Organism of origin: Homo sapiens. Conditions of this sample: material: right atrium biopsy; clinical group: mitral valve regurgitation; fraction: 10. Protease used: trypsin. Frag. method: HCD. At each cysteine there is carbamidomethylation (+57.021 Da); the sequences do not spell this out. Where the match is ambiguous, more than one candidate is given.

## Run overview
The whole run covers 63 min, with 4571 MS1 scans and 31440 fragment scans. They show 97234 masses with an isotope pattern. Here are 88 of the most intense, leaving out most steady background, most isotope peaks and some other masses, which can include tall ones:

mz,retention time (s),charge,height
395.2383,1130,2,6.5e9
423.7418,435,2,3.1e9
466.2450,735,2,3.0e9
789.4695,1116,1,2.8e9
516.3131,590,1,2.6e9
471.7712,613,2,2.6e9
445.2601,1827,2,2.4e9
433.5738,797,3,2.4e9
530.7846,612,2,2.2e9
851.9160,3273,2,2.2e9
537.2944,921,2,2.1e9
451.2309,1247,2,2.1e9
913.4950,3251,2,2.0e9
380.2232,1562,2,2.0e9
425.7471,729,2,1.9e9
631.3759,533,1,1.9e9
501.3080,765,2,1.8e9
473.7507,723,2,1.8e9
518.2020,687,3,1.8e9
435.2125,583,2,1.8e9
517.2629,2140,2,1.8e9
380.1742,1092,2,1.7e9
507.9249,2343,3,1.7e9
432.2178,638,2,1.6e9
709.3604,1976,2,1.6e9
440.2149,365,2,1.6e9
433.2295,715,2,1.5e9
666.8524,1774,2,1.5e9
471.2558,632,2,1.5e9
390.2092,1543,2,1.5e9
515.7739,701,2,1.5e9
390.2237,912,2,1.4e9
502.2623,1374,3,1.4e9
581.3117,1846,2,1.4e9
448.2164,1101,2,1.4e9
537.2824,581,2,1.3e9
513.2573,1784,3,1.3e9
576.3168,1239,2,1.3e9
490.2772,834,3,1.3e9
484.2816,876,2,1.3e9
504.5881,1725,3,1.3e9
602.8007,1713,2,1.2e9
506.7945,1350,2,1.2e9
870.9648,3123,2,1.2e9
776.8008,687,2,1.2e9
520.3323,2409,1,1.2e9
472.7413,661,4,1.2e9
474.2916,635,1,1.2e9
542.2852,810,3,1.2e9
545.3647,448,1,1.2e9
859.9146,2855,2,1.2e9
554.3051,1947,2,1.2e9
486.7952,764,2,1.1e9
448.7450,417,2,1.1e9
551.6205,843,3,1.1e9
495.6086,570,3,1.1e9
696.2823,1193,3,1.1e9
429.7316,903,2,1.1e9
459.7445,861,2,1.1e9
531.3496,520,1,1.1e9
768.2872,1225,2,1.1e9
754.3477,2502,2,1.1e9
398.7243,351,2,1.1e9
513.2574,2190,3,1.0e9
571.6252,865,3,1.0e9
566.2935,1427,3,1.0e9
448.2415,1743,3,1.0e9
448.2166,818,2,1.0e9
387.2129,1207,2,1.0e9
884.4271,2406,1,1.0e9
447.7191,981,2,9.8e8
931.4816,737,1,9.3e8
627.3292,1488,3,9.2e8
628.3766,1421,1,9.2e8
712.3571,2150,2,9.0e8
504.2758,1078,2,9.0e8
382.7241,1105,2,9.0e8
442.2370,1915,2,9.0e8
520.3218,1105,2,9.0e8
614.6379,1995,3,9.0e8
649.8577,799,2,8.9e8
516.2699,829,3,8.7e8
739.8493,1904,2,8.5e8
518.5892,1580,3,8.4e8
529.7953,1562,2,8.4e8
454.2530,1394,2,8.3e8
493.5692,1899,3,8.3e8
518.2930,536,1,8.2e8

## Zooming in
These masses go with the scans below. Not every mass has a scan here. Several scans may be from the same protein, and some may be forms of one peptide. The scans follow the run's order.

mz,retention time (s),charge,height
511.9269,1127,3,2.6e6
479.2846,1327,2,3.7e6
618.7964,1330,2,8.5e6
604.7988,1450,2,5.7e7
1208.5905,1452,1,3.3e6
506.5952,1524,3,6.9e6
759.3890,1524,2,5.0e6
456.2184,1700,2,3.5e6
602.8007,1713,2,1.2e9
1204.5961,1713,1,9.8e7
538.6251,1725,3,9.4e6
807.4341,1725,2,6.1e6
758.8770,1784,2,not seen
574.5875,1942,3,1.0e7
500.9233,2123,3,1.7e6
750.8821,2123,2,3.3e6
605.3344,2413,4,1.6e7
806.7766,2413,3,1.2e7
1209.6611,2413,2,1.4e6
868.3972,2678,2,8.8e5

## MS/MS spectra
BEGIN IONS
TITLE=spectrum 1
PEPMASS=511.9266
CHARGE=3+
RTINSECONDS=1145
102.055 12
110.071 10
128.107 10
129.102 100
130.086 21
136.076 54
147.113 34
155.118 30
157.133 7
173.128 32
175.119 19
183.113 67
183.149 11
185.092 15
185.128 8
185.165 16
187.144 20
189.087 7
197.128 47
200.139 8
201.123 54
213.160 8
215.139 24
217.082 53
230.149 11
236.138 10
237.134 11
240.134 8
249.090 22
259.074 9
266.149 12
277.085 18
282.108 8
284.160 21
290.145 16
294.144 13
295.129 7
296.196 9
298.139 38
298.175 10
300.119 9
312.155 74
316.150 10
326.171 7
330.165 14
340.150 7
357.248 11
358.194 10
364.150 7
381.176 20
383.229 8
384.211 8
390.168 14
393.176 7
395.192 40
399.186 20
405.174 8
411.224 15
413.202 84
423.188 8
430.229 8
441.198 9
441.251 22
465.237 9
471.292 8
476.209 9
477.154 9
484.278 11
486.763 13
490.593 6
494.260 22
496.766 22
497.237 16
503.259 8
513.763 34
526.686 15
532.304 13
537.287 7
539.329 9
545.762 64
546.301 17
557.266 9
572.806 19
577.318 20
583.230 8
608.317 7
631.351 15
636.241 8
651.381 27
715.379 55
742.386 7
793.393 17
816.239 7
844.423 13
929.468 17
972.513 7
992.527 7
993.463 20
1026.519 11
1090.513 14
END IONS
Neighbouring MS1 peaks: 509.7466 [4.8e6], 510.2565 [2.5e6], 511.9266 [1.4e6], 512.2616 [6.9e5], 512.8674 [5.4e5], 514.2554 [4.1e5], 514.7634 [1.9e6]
Peptide candidates:
1. M[+15.9949]EIATKEPM[+15.9949]NPIK, strong
Fragment annotation: 147.113: y1 | 357.248: y3 | 471.292: y4 | 715.379: y6 | 358.194: y6++ | 844.423: y7 | 972.513: y8 | 486.763: y8++ | 537.287: y9++ | 572.806: y10++ | 277.085: b2 | 390.168: b3 | 129.102: y1-H2O | 130.086: y1-NH3 | 651.381: y6-CH4SO | 259.074: b2-H2O | 326.171: b3-CH4SO | 249.090: a2 | 490.593: precursor-CH4SO+++ | 102.055: imm. E

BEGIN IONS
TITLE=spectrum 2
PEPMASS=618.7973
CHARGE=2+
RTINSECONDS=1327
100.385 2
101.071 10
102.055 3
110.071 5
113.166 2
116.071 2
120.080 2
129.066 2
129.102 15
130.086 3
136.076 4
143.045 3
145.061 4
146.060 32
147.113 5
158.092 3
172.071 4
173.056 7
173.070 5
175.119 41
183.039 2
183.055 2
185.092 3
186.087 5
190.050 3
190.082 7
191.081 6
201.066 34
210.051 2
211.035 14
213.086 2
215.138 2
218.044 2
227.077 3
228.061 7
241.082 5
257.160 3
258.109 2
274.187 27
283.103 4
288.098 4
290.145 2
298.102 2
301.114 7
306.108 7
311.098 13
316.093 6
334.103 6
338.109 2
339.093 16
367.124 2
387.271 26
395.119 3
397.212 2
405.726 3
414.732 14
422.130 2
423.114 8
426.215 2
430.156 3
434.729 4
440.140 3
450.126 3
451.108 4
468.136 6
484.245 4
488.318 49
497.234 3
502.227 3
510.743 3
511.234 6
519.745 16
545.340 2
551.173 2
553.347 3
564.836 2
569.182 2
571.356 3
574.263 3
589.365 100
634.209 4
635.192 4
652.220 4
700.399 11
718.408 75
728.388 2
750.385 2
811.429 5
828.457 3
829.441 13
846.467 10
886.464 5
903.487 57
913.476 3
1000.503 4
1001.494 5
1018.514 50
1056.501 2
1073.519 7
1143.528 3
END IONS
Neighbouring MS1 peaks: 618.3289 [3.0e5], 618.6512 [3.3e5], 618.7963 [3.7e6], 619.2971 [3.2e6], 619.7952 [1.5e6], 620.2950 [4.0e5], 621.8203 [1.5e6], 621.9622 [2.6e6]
Peptide candidates:
1. W[+31.9898]DGQETTLVR, strong
Fragment annotation: 175.119: y1 | 274.187: y2 | 387.271: y3 | 488.318: y4 | 589.365: y5 | 718.408: y6 | 846.467: y7 | 903.487: y8 | 1018.514: y9 | 334.103: b2 | 158.092: y1-NH3 | 257.160: y2-NH3 | 571.356: y5-H2O | 700.399: y6-H2O | 828.457: y7-H2O | 829.441: y7-NH3 | 414.732: y7-H2O++ | 886.464: y8-NH3 | 1000.503: y9-H2O | 1001.494: y9-NH3 | 316.093: b2-H2O | 191.081: a1 | 306.108: a2 | 145.061: int(DG-CO) | 173.056: int(DG) | 186.087: int(GQ) | 215.138: int(TL) | 258.109: int(QE) | 301.114: int(DGQ) | 430.156: int(DGQE) | 101.071: imm. Q | 102.055: imm. E

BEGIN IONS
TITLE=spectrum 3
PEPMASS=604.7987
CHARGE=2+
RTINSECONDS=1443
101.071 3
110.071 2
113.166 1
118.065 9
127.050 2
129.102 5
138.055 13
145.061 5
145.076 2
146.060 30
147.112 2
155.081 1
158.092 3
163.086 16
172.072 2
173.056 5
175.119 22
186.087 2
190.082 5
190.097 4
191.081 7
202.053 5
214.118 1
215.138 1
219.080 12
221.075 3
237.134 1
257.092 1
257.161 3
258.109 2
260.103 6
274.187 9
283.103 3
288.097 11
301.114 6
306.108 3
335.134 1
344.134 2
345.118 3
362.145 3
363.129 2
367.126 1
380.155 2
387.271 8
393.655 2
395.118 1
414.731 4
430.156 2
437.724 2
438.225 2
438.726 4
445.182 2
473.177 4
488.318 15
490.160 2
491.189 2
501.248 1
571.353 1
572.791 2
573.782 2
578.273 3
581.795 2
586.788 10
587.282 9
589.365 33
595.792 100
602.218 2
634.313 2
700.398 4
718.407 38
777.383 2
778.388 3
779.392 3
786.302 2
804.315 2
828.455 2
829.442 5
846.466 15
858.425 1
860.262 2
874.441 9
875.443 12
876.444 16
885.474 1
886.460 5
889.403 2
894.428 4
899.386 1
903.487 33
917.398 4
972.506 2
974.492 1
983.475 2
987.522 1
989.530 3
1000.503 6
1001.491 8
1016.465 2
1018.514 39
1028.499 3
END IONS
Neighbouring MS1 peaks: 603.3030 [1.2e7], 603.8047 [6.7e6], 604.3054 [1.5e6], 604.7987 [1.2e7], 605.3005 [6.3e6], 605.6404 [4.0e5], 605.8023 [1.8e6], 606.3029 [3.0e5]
Relative to scan 2, this peptide measures about 28.00 Da lighter. Recurring here: scan 2's y2, y3, y4, y5, y6, y7, y8 and y9. Shifted by that mass: scan 2's b2 to 306.108.
Peptide candidates:
1. W[+3.9949]DGQETTLVR, strong
Fragment annotation: 175.119: y1 | 274.187: y2 | 387.271: y3 | 488.318: y4 | 589.365: y5 | 718.407: y6 | 846.466: y7 | 903.487: y8 | 1018.514: y9 | 306.108: b2 | 363.129: b3 | 491.189: b4 | 158.092: y1-NH3 | 257.161: y2-NH3 | 571.353: y5-H2O | 700.398: y6-H2O | 828.455: y7-H2O | 829.442: y7-NH3 | 414.731: y7-H2O++ | 885.474: y8-H2O | 886.460: y8-NH3 | 1000.503: y9-H2O | 1001.491: y9-NH3 | 501.248: y9-NH3++ | 288.097: b2-H2O | 345.118: b3-H2O | 473.177: b4-H2O | 602.218: b5-H2O | 804.315: b7-H2O | 917.398: b8-H2O | 1016.465: b9-H2O | 163.086: a1 | 335.134: a3 | 595.792: precursor-H2O++ | 145.061: int(DG-CO) | 173.056: int(DG) | 186.087: int(GQ) | 215.138: int(TL) | 258.109: int(QE) | 301.114: int(DGQ) | 430.156: int(DGQE) | 101.071: imm. Q

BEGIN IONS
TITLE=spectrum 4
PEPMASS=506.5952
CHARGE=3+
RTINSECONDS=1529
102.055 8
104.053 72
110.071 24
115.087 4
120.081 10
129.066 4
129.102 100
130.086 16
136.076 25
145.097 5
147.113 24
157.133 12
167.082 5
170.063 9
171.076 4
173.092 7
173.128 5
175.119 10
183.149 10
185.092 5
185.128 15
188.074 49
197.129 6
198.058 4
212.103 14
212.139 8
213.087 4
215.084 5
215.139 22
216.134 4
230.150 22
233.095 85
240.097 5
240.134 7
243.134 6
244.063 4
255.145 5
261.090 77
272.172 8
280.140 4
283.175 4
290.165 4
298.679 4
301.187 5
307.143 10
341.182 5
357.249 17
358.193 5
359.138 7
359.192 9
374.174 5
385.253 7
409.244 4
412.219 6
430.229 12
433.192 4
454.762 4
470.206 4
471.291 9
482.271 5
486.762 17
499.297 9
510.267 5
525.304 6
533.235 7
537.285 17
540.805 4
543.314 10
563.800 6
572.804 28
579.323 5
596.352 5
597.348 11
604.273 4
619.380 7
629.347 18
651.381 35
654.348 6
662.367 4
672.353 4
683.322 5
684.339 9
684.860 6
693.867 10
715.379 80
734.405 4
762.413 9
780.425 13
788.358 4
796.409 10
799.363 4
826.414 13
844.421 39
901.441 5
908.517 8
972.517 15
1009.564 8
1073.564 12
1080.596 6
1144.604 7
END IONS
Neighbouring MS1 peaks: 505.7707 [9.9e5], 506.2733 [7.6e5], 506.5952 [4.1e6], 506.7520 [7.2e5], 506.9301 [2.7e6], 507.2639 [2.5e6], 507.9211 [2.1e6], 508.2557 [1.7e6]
Compared with scan 1, the neutral mass is about 15.99 Da lighter. Shared peaks include that scan's y4, y6, y6++, y7, y8, y8++, y9++ and y10++. Shifted by that mass: that scan's b2 to 261.090, b3 to 374.174.
Peptide candidates:
1. MEIATKEPM[+15.9949]NPIK, very strong
Fragment annotation: 147.113: y1 | 357.249: y3 | 471.291: y4 | 715.379: y6 | 358.193: y6++ | 844.421: y7 | 972.517: y8 | 486.762: y8++ | 1073.564: y9 | 537.285: y9++ | 1144.604: y10 | 572.804: y10++ | 629.347: y11++ | 693.867: y12++ | 261.090: b2 | 374.174: b3 | 129.102: y1-H2O | 130.086: y1-NH3 | 651.381: y6-CH4SO | 780.425: y7-CH4SO | 826.414: y7-H2O | 908.517: y8-CH4SO | 454.762: y8-CH4SO++ | 1009.564: y9-CH4SO | 1080.596: y10-CH4SO | 540.805: y10-CH4SO++ | 563.800: y10-H2O++ | 597.348: y11-CH4SO++ | 684.860: y12-H2O++ | 233.095: a2 | 145.097: int(AT-CO) | 157.133: int(IA-CO) | 173.092: int(AT) | 185.128: int(IA) | 212.103: int(NP) | 212.139: int(TK-H2O) | 215.139: int(EI-CO) | 230.150: int(TK) | 243.134: int(EI) | 283.175: int(ATK-H2O) | 301.187: int(ATK) | 341.182: int(TKE-H2O) | 359.138: int(PM[+15.9949]N) | 359.192: int(TKE) | 430.229: int(ATKE) | 102.055: imm. E | 104.053: imm. M

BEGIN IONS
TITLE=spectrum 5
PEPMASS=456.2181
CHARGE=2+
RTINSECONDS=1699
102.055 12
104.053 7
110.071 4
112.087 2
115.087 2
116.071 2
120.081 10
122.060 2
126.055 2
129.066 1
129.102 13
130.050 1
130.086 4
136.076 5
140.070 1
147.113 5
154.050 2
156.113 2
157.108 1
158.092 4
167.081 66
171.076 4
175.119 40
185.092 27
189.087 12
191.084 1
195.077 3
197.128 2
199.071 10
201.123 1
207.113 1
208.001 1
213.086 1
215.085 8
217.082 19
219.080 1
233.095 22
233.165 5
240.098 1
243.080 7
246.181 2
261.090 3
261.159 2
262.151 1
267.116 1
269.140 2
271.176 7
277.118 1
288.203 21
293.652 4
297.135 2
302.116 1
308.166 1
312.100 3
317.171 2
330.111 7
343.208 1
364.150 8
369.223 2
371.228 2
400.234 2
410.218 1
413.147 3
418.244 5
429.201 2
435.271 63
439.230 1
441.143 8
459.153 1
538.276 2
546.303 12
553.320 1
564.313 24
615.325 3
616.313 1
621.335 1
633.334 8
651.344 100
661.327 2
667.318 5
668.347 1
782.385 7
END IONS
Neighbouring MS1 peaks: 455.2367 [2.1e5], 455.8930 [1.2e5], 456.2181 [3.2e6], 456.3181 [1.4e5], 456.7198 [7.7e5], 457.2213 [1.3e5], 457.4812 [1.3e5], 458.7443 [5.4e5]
Peptide candidates:
1. EMSEFIR, very strong
Fragment annotation: 175.119: y1 | 288.203: y2 | 435.271: y3 | 564.313: y4 | 651.344: y5 | 782.385: y6 | 261.090: b2 | 157.108: y1-H2O | 158.092: y1-NH3 | 271.176: y2-NH3 | 418.244: y3-NH3 | 546.303: y4-H2O | 633.334: y5-H2O | 317.171: y5-H2O++ | 243.080: b2-H2O | 330.111: b3-H2O | 459.153: b4-H2O | 102.055: a1 | 233.095: a2 | 189.087: int(SE-CO) | 191.084: int(MS-CO) | 199.071: int(SE-H2O) | 217.082: int(SE) | 219.080: int(MS) | 233.165: int(FI-CO) | 261.159: int(FI) | 277.118: int(EF) | 364.150: int(SEF) | 104.053: imm. M | 112.087: imm. R-NH3 | 120.081: imm. F

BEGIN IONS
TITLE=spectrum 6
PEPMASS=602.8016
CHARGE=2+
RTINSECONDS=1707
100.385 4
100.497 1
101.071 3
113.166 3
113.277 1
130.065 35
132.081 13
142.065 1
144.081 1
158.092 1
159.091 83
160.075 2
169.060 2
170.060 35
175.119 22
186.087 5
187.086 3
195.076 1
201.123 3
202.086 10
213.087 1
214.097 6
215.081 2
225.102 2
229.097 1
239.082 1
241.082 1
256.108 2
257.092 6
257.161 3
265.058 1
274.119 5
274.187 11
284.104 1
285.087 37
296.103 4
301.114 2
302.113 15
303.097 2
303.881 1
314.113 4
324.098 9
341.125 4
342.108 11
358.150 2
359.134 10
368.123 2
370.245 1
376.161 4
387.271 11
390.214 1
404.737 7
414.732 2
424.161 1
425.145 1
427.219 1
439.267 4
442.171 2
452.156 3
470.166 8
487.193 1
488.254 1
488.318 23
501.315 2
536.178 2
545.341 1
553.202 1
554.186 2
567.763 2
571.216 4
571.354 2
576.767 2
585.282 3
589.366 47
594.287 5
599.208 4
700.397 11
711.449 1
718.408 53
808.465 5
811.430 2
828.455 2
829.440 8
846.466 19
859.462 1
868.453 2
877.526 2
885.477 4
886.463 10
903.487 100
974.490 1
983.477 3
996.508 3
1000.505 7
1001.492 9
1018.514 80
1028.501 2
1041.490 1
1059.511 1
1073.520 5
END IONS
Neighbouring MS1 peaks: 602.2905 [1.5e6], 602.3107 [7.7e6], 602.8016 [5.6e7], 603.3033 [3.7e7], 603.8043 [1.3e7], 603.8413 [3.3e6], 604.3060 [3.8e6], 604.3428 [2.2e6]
Against scan 3, the neutral mass is about 3.99 Da lighter. Recurring here: scan 3's y2, y3, y4, y5, y6, y7, y8 and y9. Shifted by that mass: scan 3's b2 to 302.113, b3 to 359.134, b4 to 487.193.
Peptide candidates:
1. WDGQETTLVR, very strong
Fragment annotation: 175.119: y1 | 274.187: y2 | 387.271: y3 | 488.318: y4 | 589.366: y5 | 718.408: y6 | 846.466: y7 | 903.487: y8 | 1018.514: y9 | 302.113: b2 | 359.134: b3 | 487.193: b4 | 158.092: y1-NH3 | 257.161: y2-NH3 | 370.245: y3-NH3 | 571.354: y5-H2O | 700.397: y6-H2O | 828.455: y7-H2O | 829.440: y7-NH3 | 414.732: y7-H2O++ | 885.477: y8-H2O | 886.463: y8-NH3 | 1000.505: y9-H2O | 1001.492: y9-NH3 | 284.104: b2-H2O | 341.125: b3-H2O | 470.166: b4-NH3 | 599.208: b5-NH3 | 274.119: a2 | 594.287: precursor-NH3++ | 186.087: int(GQ) | 301.114: int(DGQ) | 101.071: imm. Q | 159.091: imm. W

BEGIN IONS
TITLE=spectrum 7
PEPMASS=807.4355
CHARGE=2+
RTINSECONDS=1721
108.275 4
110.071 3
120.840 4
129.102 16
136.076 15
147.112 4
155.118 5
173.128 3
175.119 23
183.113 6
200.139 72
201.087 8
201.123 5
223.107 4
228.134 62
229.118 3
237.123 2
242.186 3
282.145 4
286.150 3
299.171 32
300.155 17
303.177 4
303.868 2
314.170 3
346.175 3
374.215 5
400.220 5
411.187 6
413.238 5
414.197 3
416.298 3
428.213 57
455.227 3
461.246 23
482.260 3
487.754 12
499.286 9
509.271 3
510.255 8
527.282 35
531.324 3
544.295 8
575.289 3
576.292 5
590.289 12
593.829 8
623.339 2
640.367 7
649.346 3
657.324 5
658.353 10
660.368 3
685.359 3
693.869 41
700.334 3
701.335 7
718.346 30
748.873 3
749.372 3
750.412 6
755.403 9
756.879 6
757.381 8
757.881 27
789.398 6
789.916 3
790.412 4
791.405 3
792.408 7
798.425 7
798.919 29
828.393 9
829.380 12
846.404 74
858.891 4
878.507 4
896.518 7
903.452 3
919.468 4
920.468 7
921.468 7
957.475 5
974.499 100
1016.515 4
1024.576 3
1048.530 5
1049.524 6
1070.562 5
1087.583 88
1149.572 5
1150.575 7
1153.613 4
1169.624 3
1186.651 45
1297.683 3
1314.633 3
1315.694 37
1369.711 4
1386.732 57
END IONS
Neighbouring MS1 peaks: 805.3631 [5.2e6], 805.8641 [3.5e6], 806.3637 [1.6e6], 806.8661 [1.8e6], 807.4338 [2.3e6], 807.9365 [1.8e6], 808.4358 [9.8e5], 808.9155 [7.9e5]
Peptide candidates:
1. NIAEVIKQQESAQR, very strong
Fragment annotation: 175.119: y1 | 303.177: y2 | 374.215: y3 | 461.246: y4 | 590.289: y5 | 718.346: y6 | 846.404: y7 | 974.499: y8 | 487.754: y8++ | 1087.583: y9 | 544.295: y9++ | 1186.651: y10 | 593.829: y10++ | 1315.694: y11 | 658.353: y11++ | 1386.732: y12 | 693.869: y12++ | 750.412: y13++ | 228.134: b2 | 299.171: b3 | 428.213: b4 | 527.282: b5 | 640.367: b6 | 896.518: b8 | 1024.576: b9 | 1153.613: b10 | 286.150: y2-NH3 | 700.334: y6-H2O | 828.393: y7-H2O | 829.380: y7-NH3 | 957.475: y8-NH3 | 1070.562: y9-NH3 | 1169.624: y10-NH3 | 1297.683: y11-H2O | 649.346: y11-H2O++ | 1369.711: y12-NH3 | 685.359: y12-NH3++ | 282.145: b3-NH3 | 411.187: b4-NH3 | 509.271: b5-H2O | 510.255: b5-NH3 | 623.339: b6-NH3 | 878.507: b8-H2O | 200.139: a2 | 400.220: a4 | 499.286: a5 | 798.425: precursor-H2O++ | 798.919: precursor-NH3++ | 201.087: int(AE) | 201.123: int(EV-CO) | 229.118: int(EV) | 242.186: int(IK) | 300.155: int(AEV) | 314.170: int(IAE) | 413.238: int(IAEV)

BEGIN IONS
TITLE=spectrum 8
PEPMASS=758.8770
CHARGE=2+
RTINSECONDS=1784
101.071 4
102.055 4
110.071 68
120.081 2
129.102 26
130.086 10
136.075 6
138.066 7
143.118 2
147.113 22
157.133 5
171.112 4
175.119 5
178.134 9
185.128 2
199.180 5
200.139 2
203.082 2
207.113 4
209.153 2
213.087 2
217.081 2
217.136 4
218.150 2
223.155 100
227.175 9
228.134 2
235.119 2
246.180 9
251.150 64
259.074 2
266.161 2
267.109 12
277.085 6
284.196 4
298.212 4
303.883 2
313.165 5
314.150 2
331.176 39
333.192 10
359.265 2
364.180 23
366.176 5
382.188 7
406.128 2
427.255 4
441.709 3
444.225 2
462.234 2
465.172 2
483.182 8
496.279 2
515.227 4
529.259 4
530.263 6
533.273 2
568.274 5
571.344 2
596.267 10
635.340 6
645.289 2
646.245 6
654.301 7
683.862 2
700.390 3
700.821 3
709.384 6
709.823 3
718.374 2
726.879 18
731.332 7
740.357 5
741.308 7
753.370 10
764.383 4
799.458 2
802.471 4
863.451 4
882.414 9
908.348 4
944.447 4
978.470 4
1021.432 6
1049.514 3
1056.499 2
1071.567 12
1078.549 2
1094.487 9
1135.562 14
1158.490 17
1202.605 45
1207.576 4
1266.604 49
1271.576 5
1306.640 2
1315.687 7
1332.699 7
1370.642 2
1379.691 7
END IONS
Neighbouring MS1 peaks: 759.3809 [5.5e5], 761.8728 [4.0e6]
Peptide candidates:
1. HIMGSQVEM[+15.9949]EIVK, very strong
Fragment annotation: 147.113: y1 | 246.180: y2 | 359.265: y3 | 635.340: y5 | 764.383: y6 | 863.451: y7 | 1078.549: y9 | 1135.562: y10 | 1266.604: y11 | 1379.691: y12 | 251.150: b2 | 382.188: b3 | 654.301: b6 | 753.370: b7 | 882.414: b8 | 441.709: b8++ | 515.227: b9++ | 1158.490: b10 | 1271.576: b11 | 1370.642: b12 | 129.102: y1-H2O | 130.086: y1-NH3 | 571.344: y5-CH4SO | 700.390: y6-CH4SO | 799.458: y7-CH4SO | 1071.567: y10-CH4SO | 1202.605: y11-CH4SO | 1315.687: y12-CH4SO | 364.180: b3-H2O | 1094.487: b10-CH4SO | 1207.576: b11-CH4SO | 1306.640: b12-CH4SO | 223.155: a2 | 726.879: precursor-CH4SO++ | 200.139: int(QV-CO) | 228.134: int(QV) | 259.074: int(EM[+15.9949]-H2O) | 277.085: int(EM[+15.9949]) | 406.128: int(EM[+15.9949]E) | 101.071: imm. Q | 102.055: imm. E | 110.071: imm. H

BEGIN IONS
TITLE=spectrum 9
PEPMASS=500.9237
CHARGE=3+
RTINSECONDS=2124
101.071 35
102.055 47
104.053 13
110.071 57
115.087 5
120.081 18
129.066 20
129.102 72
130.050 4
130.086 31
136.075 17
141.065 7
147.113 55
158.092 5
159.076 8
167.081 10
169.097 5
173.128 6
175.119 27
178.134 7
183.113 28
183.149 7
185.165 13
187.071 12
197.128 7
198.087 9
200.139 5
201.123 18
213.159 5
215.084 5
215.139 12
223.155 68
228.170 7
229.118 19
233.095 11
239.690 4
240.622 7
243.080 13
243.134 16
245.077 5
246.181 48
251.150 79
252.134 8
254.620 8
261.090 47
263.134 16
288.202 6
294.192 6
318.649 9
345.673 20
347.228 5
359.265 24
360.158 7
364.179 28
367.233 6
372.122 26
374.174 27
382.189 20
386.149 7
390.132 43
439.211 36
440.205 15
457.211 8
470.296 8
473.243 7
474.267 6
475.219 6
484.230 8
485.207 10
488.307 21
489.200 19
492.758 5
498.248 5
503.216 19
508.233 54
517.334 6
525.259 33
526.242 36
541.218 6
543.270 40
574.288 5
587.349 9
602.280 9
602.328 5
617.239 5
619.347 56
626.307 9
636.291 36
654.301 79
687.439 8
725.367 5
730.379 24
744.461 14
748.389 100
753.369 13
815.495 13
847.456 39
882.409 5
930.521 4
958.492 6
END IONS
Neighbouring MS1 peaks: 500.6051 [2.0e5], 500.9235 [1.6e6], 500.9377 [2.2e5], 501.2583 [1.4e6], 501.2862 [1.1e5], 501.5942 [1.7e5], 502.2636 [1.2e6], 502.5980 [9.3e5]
Against scan 8, this peptide measures about 15.99 Da lighter. Shared peaks include scan 8's b2, b3, b6, b7, b8, y1, y2 and y3. Shifted by that mass: that scan's y5 to 619.347, y6 to 748.389, y7 to 847.456.
Peptide candidates:
1. HIMGSQVEMEIVK, very strong
Fragment annotation: 147.113: y1 | 246.181: y2 | 359.265: y3 | 488.307: y4 | 619.347: y5 | 748.389: y6 | 847.456: y7 | 251.150: b2 | 382.189: b3 | 439.211: b4 | 526.242: b5 | 654.301: b6 | 753.369: b7 | 882.409: b8 | 129.102: y1-H2O | 130.086: y1-NH3 | 228.170: y2-H2O | 470.296: y4-H2O | 730.379: y6-H2O | 958.492: y8-NH3 | 364.179: b3-H2O | 508.233: b5-H2O | 254.620: b5-H2O++ | 636.291: b6-H2O | 318.649: b6-H2O++ | 223.155: a2 | 498.248: a5 | 626.307: a6 | 185.165: int(IV-CO) | 201.123: int(VE-CO) | 213.159: int(IV) | 215.139: int(EI-CO) | 229.118: int(VE) | 233.095: int(EM-CO) | 243.080: int(EM-H2O) | 243.134: int(EI) | 261.090: int(EM) | 360.158: int(VEM) | 372.122: int(EME-H2O) | 374.174: int(MEI) | 390.132: int(EME) | 473.243: int(MEIV) | 489.200: int(VEME) | 503.216: int(EMEI) | 101.071: imm. Q | 102.055: imm. E | 104.053: imm. M | 110.071: imm. H

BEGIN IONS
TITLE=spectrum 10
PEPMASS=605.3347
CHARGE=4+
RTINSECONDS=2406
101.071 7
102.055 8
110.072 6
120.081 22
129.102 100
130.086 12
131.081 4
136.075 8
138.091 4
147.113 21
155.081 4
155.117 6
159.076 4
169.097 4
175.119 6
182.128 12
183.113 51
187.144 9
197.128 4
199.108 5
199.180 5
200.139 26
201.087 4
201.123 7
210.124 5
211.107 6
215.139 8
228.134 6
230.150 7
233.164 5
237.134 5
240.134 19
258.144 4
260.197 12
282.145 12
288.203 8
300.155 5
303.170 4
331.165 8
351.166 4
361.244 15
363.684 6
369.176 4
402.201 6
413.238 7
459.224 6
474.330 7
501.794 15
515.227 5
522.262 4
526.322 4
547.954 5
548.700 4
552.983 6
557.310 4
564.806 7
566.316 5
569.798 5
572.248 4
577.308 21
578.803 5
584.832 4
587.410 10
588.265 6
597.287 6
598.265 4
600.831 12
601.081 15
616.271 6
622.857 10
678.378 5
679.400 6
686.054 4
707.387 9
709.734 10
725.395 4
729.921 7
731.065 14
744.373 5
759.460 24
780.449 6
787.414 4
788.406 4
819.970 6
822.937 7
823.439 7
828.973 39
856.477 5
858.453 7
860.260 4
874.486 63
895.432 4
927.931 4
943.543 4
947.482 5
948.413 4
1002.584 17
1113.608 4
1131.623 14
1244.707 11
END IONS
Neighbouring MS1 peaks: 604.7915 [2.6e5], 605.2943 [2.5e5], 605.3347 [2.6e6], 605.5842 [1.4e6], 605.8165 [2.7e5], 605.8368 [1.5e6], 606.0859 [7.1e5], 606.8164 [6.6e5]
Peptide candidates:
1. QVASM[+15.9949]TKPTTIIEKN[+0.9840]GDILTLK, very strong
Fragment annotation: 147.113: y1 | 260.197: y2 | 361.244: y3 | 474.330: y4 | 587.410: y5 | 759.460: y7 | 874.486: y8 | 1002.584: y9 | 501.794: y9++ | 1131.623: y10 | 566.316: y10++ | 1244.707: y11 | 622.857: y11++ | 679.400: y12++ | 729.921: y13++ | 780.449: y14++ | 828.973: y15++ | 552.983: y15+++ | 943.543: y17++ | 678.378: y18+++ | 707.387: y19+++ | 731.065: y20+++ | 228.134: b2 | 129.102: y1-H2O | 130.086: y1-NH3 | 856.477: y8-H2O | 1113.608: y10-H2O | 557.310: y10-H2O++ | 819.970: y15-H2O++ | 210.124: b2-H2O | 211.107: b2-NH3 | 282.145: b3-NH3 | 369.176: b4-NH3 | 515.227: b5-H2O | 616.271: b6-H2O | 744.373: b7-H2O | 522.262: b10-H2O++ | 578.803: b11-H2O++ | 101.071: a1 | 200.139: a2 | 600.831: precursor-H2O++++ | 601.081: precursor-NH3++++ | 131.081: int(AS-CO) | 159.076: int(AS) | 187.144: int(TI-CO) | 197.128: int(TI-H2O) | 199.108: int(PT) | 215.139: int(TI) | 230.150: int(TK) | 240.134: int(EK-H2O) | 258.144: int(EK) | 300.155: int(PTT) | 413.238: int(PTTI) | 526.322: int(PTTII) | 102.055: imm. E

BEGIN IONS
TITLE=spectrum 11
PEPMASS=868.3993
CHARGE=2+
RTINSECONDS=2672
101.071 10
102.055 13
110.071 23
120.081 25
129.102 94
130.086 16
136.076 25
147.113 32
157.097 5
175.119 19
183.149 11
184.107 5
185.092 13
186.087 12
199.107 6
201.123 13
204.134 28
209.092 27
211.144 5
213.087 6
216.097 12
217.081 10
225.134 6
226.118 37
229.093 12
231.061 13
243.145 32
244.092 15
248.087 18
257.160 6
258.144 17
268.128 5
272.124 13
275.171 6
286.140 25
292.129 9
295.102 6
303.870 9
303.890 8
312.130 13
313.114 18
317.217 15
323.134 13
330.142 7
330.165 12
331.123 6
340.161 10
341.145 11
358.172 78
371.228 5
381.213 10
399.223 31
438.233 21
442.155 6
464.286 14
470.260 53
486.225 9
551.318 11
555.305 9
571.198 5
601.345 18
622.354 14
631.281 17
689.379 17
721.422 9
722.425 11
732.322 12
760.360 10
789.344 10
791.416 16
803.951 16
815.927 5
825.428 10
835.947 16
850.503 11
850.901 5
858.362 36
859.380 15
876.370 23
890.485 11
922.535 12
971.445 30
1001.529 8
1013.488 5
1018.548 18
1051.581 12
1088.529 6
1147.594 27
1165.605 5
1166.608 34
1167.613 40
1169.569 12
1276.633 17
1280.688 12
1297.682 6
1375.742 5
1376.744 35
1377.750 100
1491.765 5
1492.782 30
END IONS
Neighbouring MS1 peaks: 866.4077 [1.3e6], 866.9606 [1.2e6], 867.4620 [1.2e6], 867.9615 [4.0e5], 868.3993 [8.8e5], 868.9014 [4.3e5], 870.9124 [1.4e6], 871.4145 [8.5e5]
Peptide candidates:
1. ESNEEEQVW[+3.9949]HFLGK, strong
Fragment annotation: 147.113: y1 | 204.134: y2 | 317.217: y3 | 464.286: y4 | 601.345: y5 | 791.416: y6 | 890.485: y7 | 1018.548: y8 | 1147.594: y9 | 1276.633: y10 | 760.360: y12++ | 217.081: b2 | 331.123: b3 | 129.102: y1-H2O | 130.086: y1-NH3 | 1001.529: y8-NH3 | 313.114: b3-H2O | 442.155: b4-H2O | 571.198: b5-H2O | 102.055: a1 | 101.071: imm. Q | 110.071: imm. H | 120.081: imm. F

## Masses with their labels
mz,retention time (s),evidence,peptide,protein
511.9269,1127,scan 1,M[+15.9949]EIATKEPM[+15.9949]NPIK,PPA2
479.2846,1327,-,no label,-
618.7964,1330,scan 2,W[+31.9898]DGQETTLVR,FABP3
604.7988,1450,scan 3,W[+3.9949]DGQETTLVR,FABP3
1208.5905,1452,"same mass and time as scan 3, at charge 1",W[+3.9949]DGQETTLVR,FABP3
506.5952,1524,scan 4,MEIATKEPM[+15.9949]NPIK,PPA2
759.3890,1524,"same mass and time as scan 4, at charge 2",MEIATKEPM[+15.9949]NPIK,PPA2
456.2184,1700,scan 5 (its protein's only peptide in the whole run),EMSEFIR,PCNX1 (or a close relative) (rests on one peptide)
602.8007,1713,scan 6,WDGQETTLVR,FABP3
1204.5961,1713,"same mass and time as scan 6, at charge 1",WDGQETTLVR,FABP3
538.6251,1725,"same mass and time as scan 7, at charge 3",NIAEVIKQQESAQR,LMOD2
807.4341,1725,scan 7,NIAEVIKQQESAQR,LMOD2
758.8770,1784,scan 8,HIMGSQVEM[+15.9949]EIVK,LMOD2
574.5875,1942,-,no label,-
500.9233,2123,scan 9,HIMGSQVEMEIVK,LMOD2
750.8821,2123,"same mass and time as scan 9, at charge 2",HIMGSQVEMEIVK,LMOD2
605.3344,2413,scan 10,QVASM[+15.9949]TKPTTIIEKN[+0.9840]GDILTLK,FABP3
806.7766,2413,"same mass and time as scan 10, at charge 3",QVASM[+15.9949]TKPTTIIEKN[+0.9840]GDILTLK,FABP3
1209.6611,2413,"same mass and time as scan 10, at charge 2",QVASM[+15.9949]TKPTTIIEKN[+0.9840]GDILTLK,FABP3
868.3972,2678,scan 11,ESNEEEQVW[+3.9949]HFLGK,PPA2

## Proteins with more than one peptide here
- Scans 1, 4 and 11: 2 peptides of Inorganic pyrophosphatase 2, mitochondrial (PPA2, Q9H2U2). These scans cover residues 106-118 and 321-334 of its 334 residues.
- Scans 2, 3, 6 and 10: 2 peptides of Fatty acid-binding protein, heart (FABP3, P05413). These scans cover residues 32-53 and 98-107 of its 133 residues.
- Scans 7, 8 and 9: 2 peptides of Leiomodin-2 (LMOD2, Q6P5Q4). These scans cover residues 308-320 and 458-471 of its 547 residues.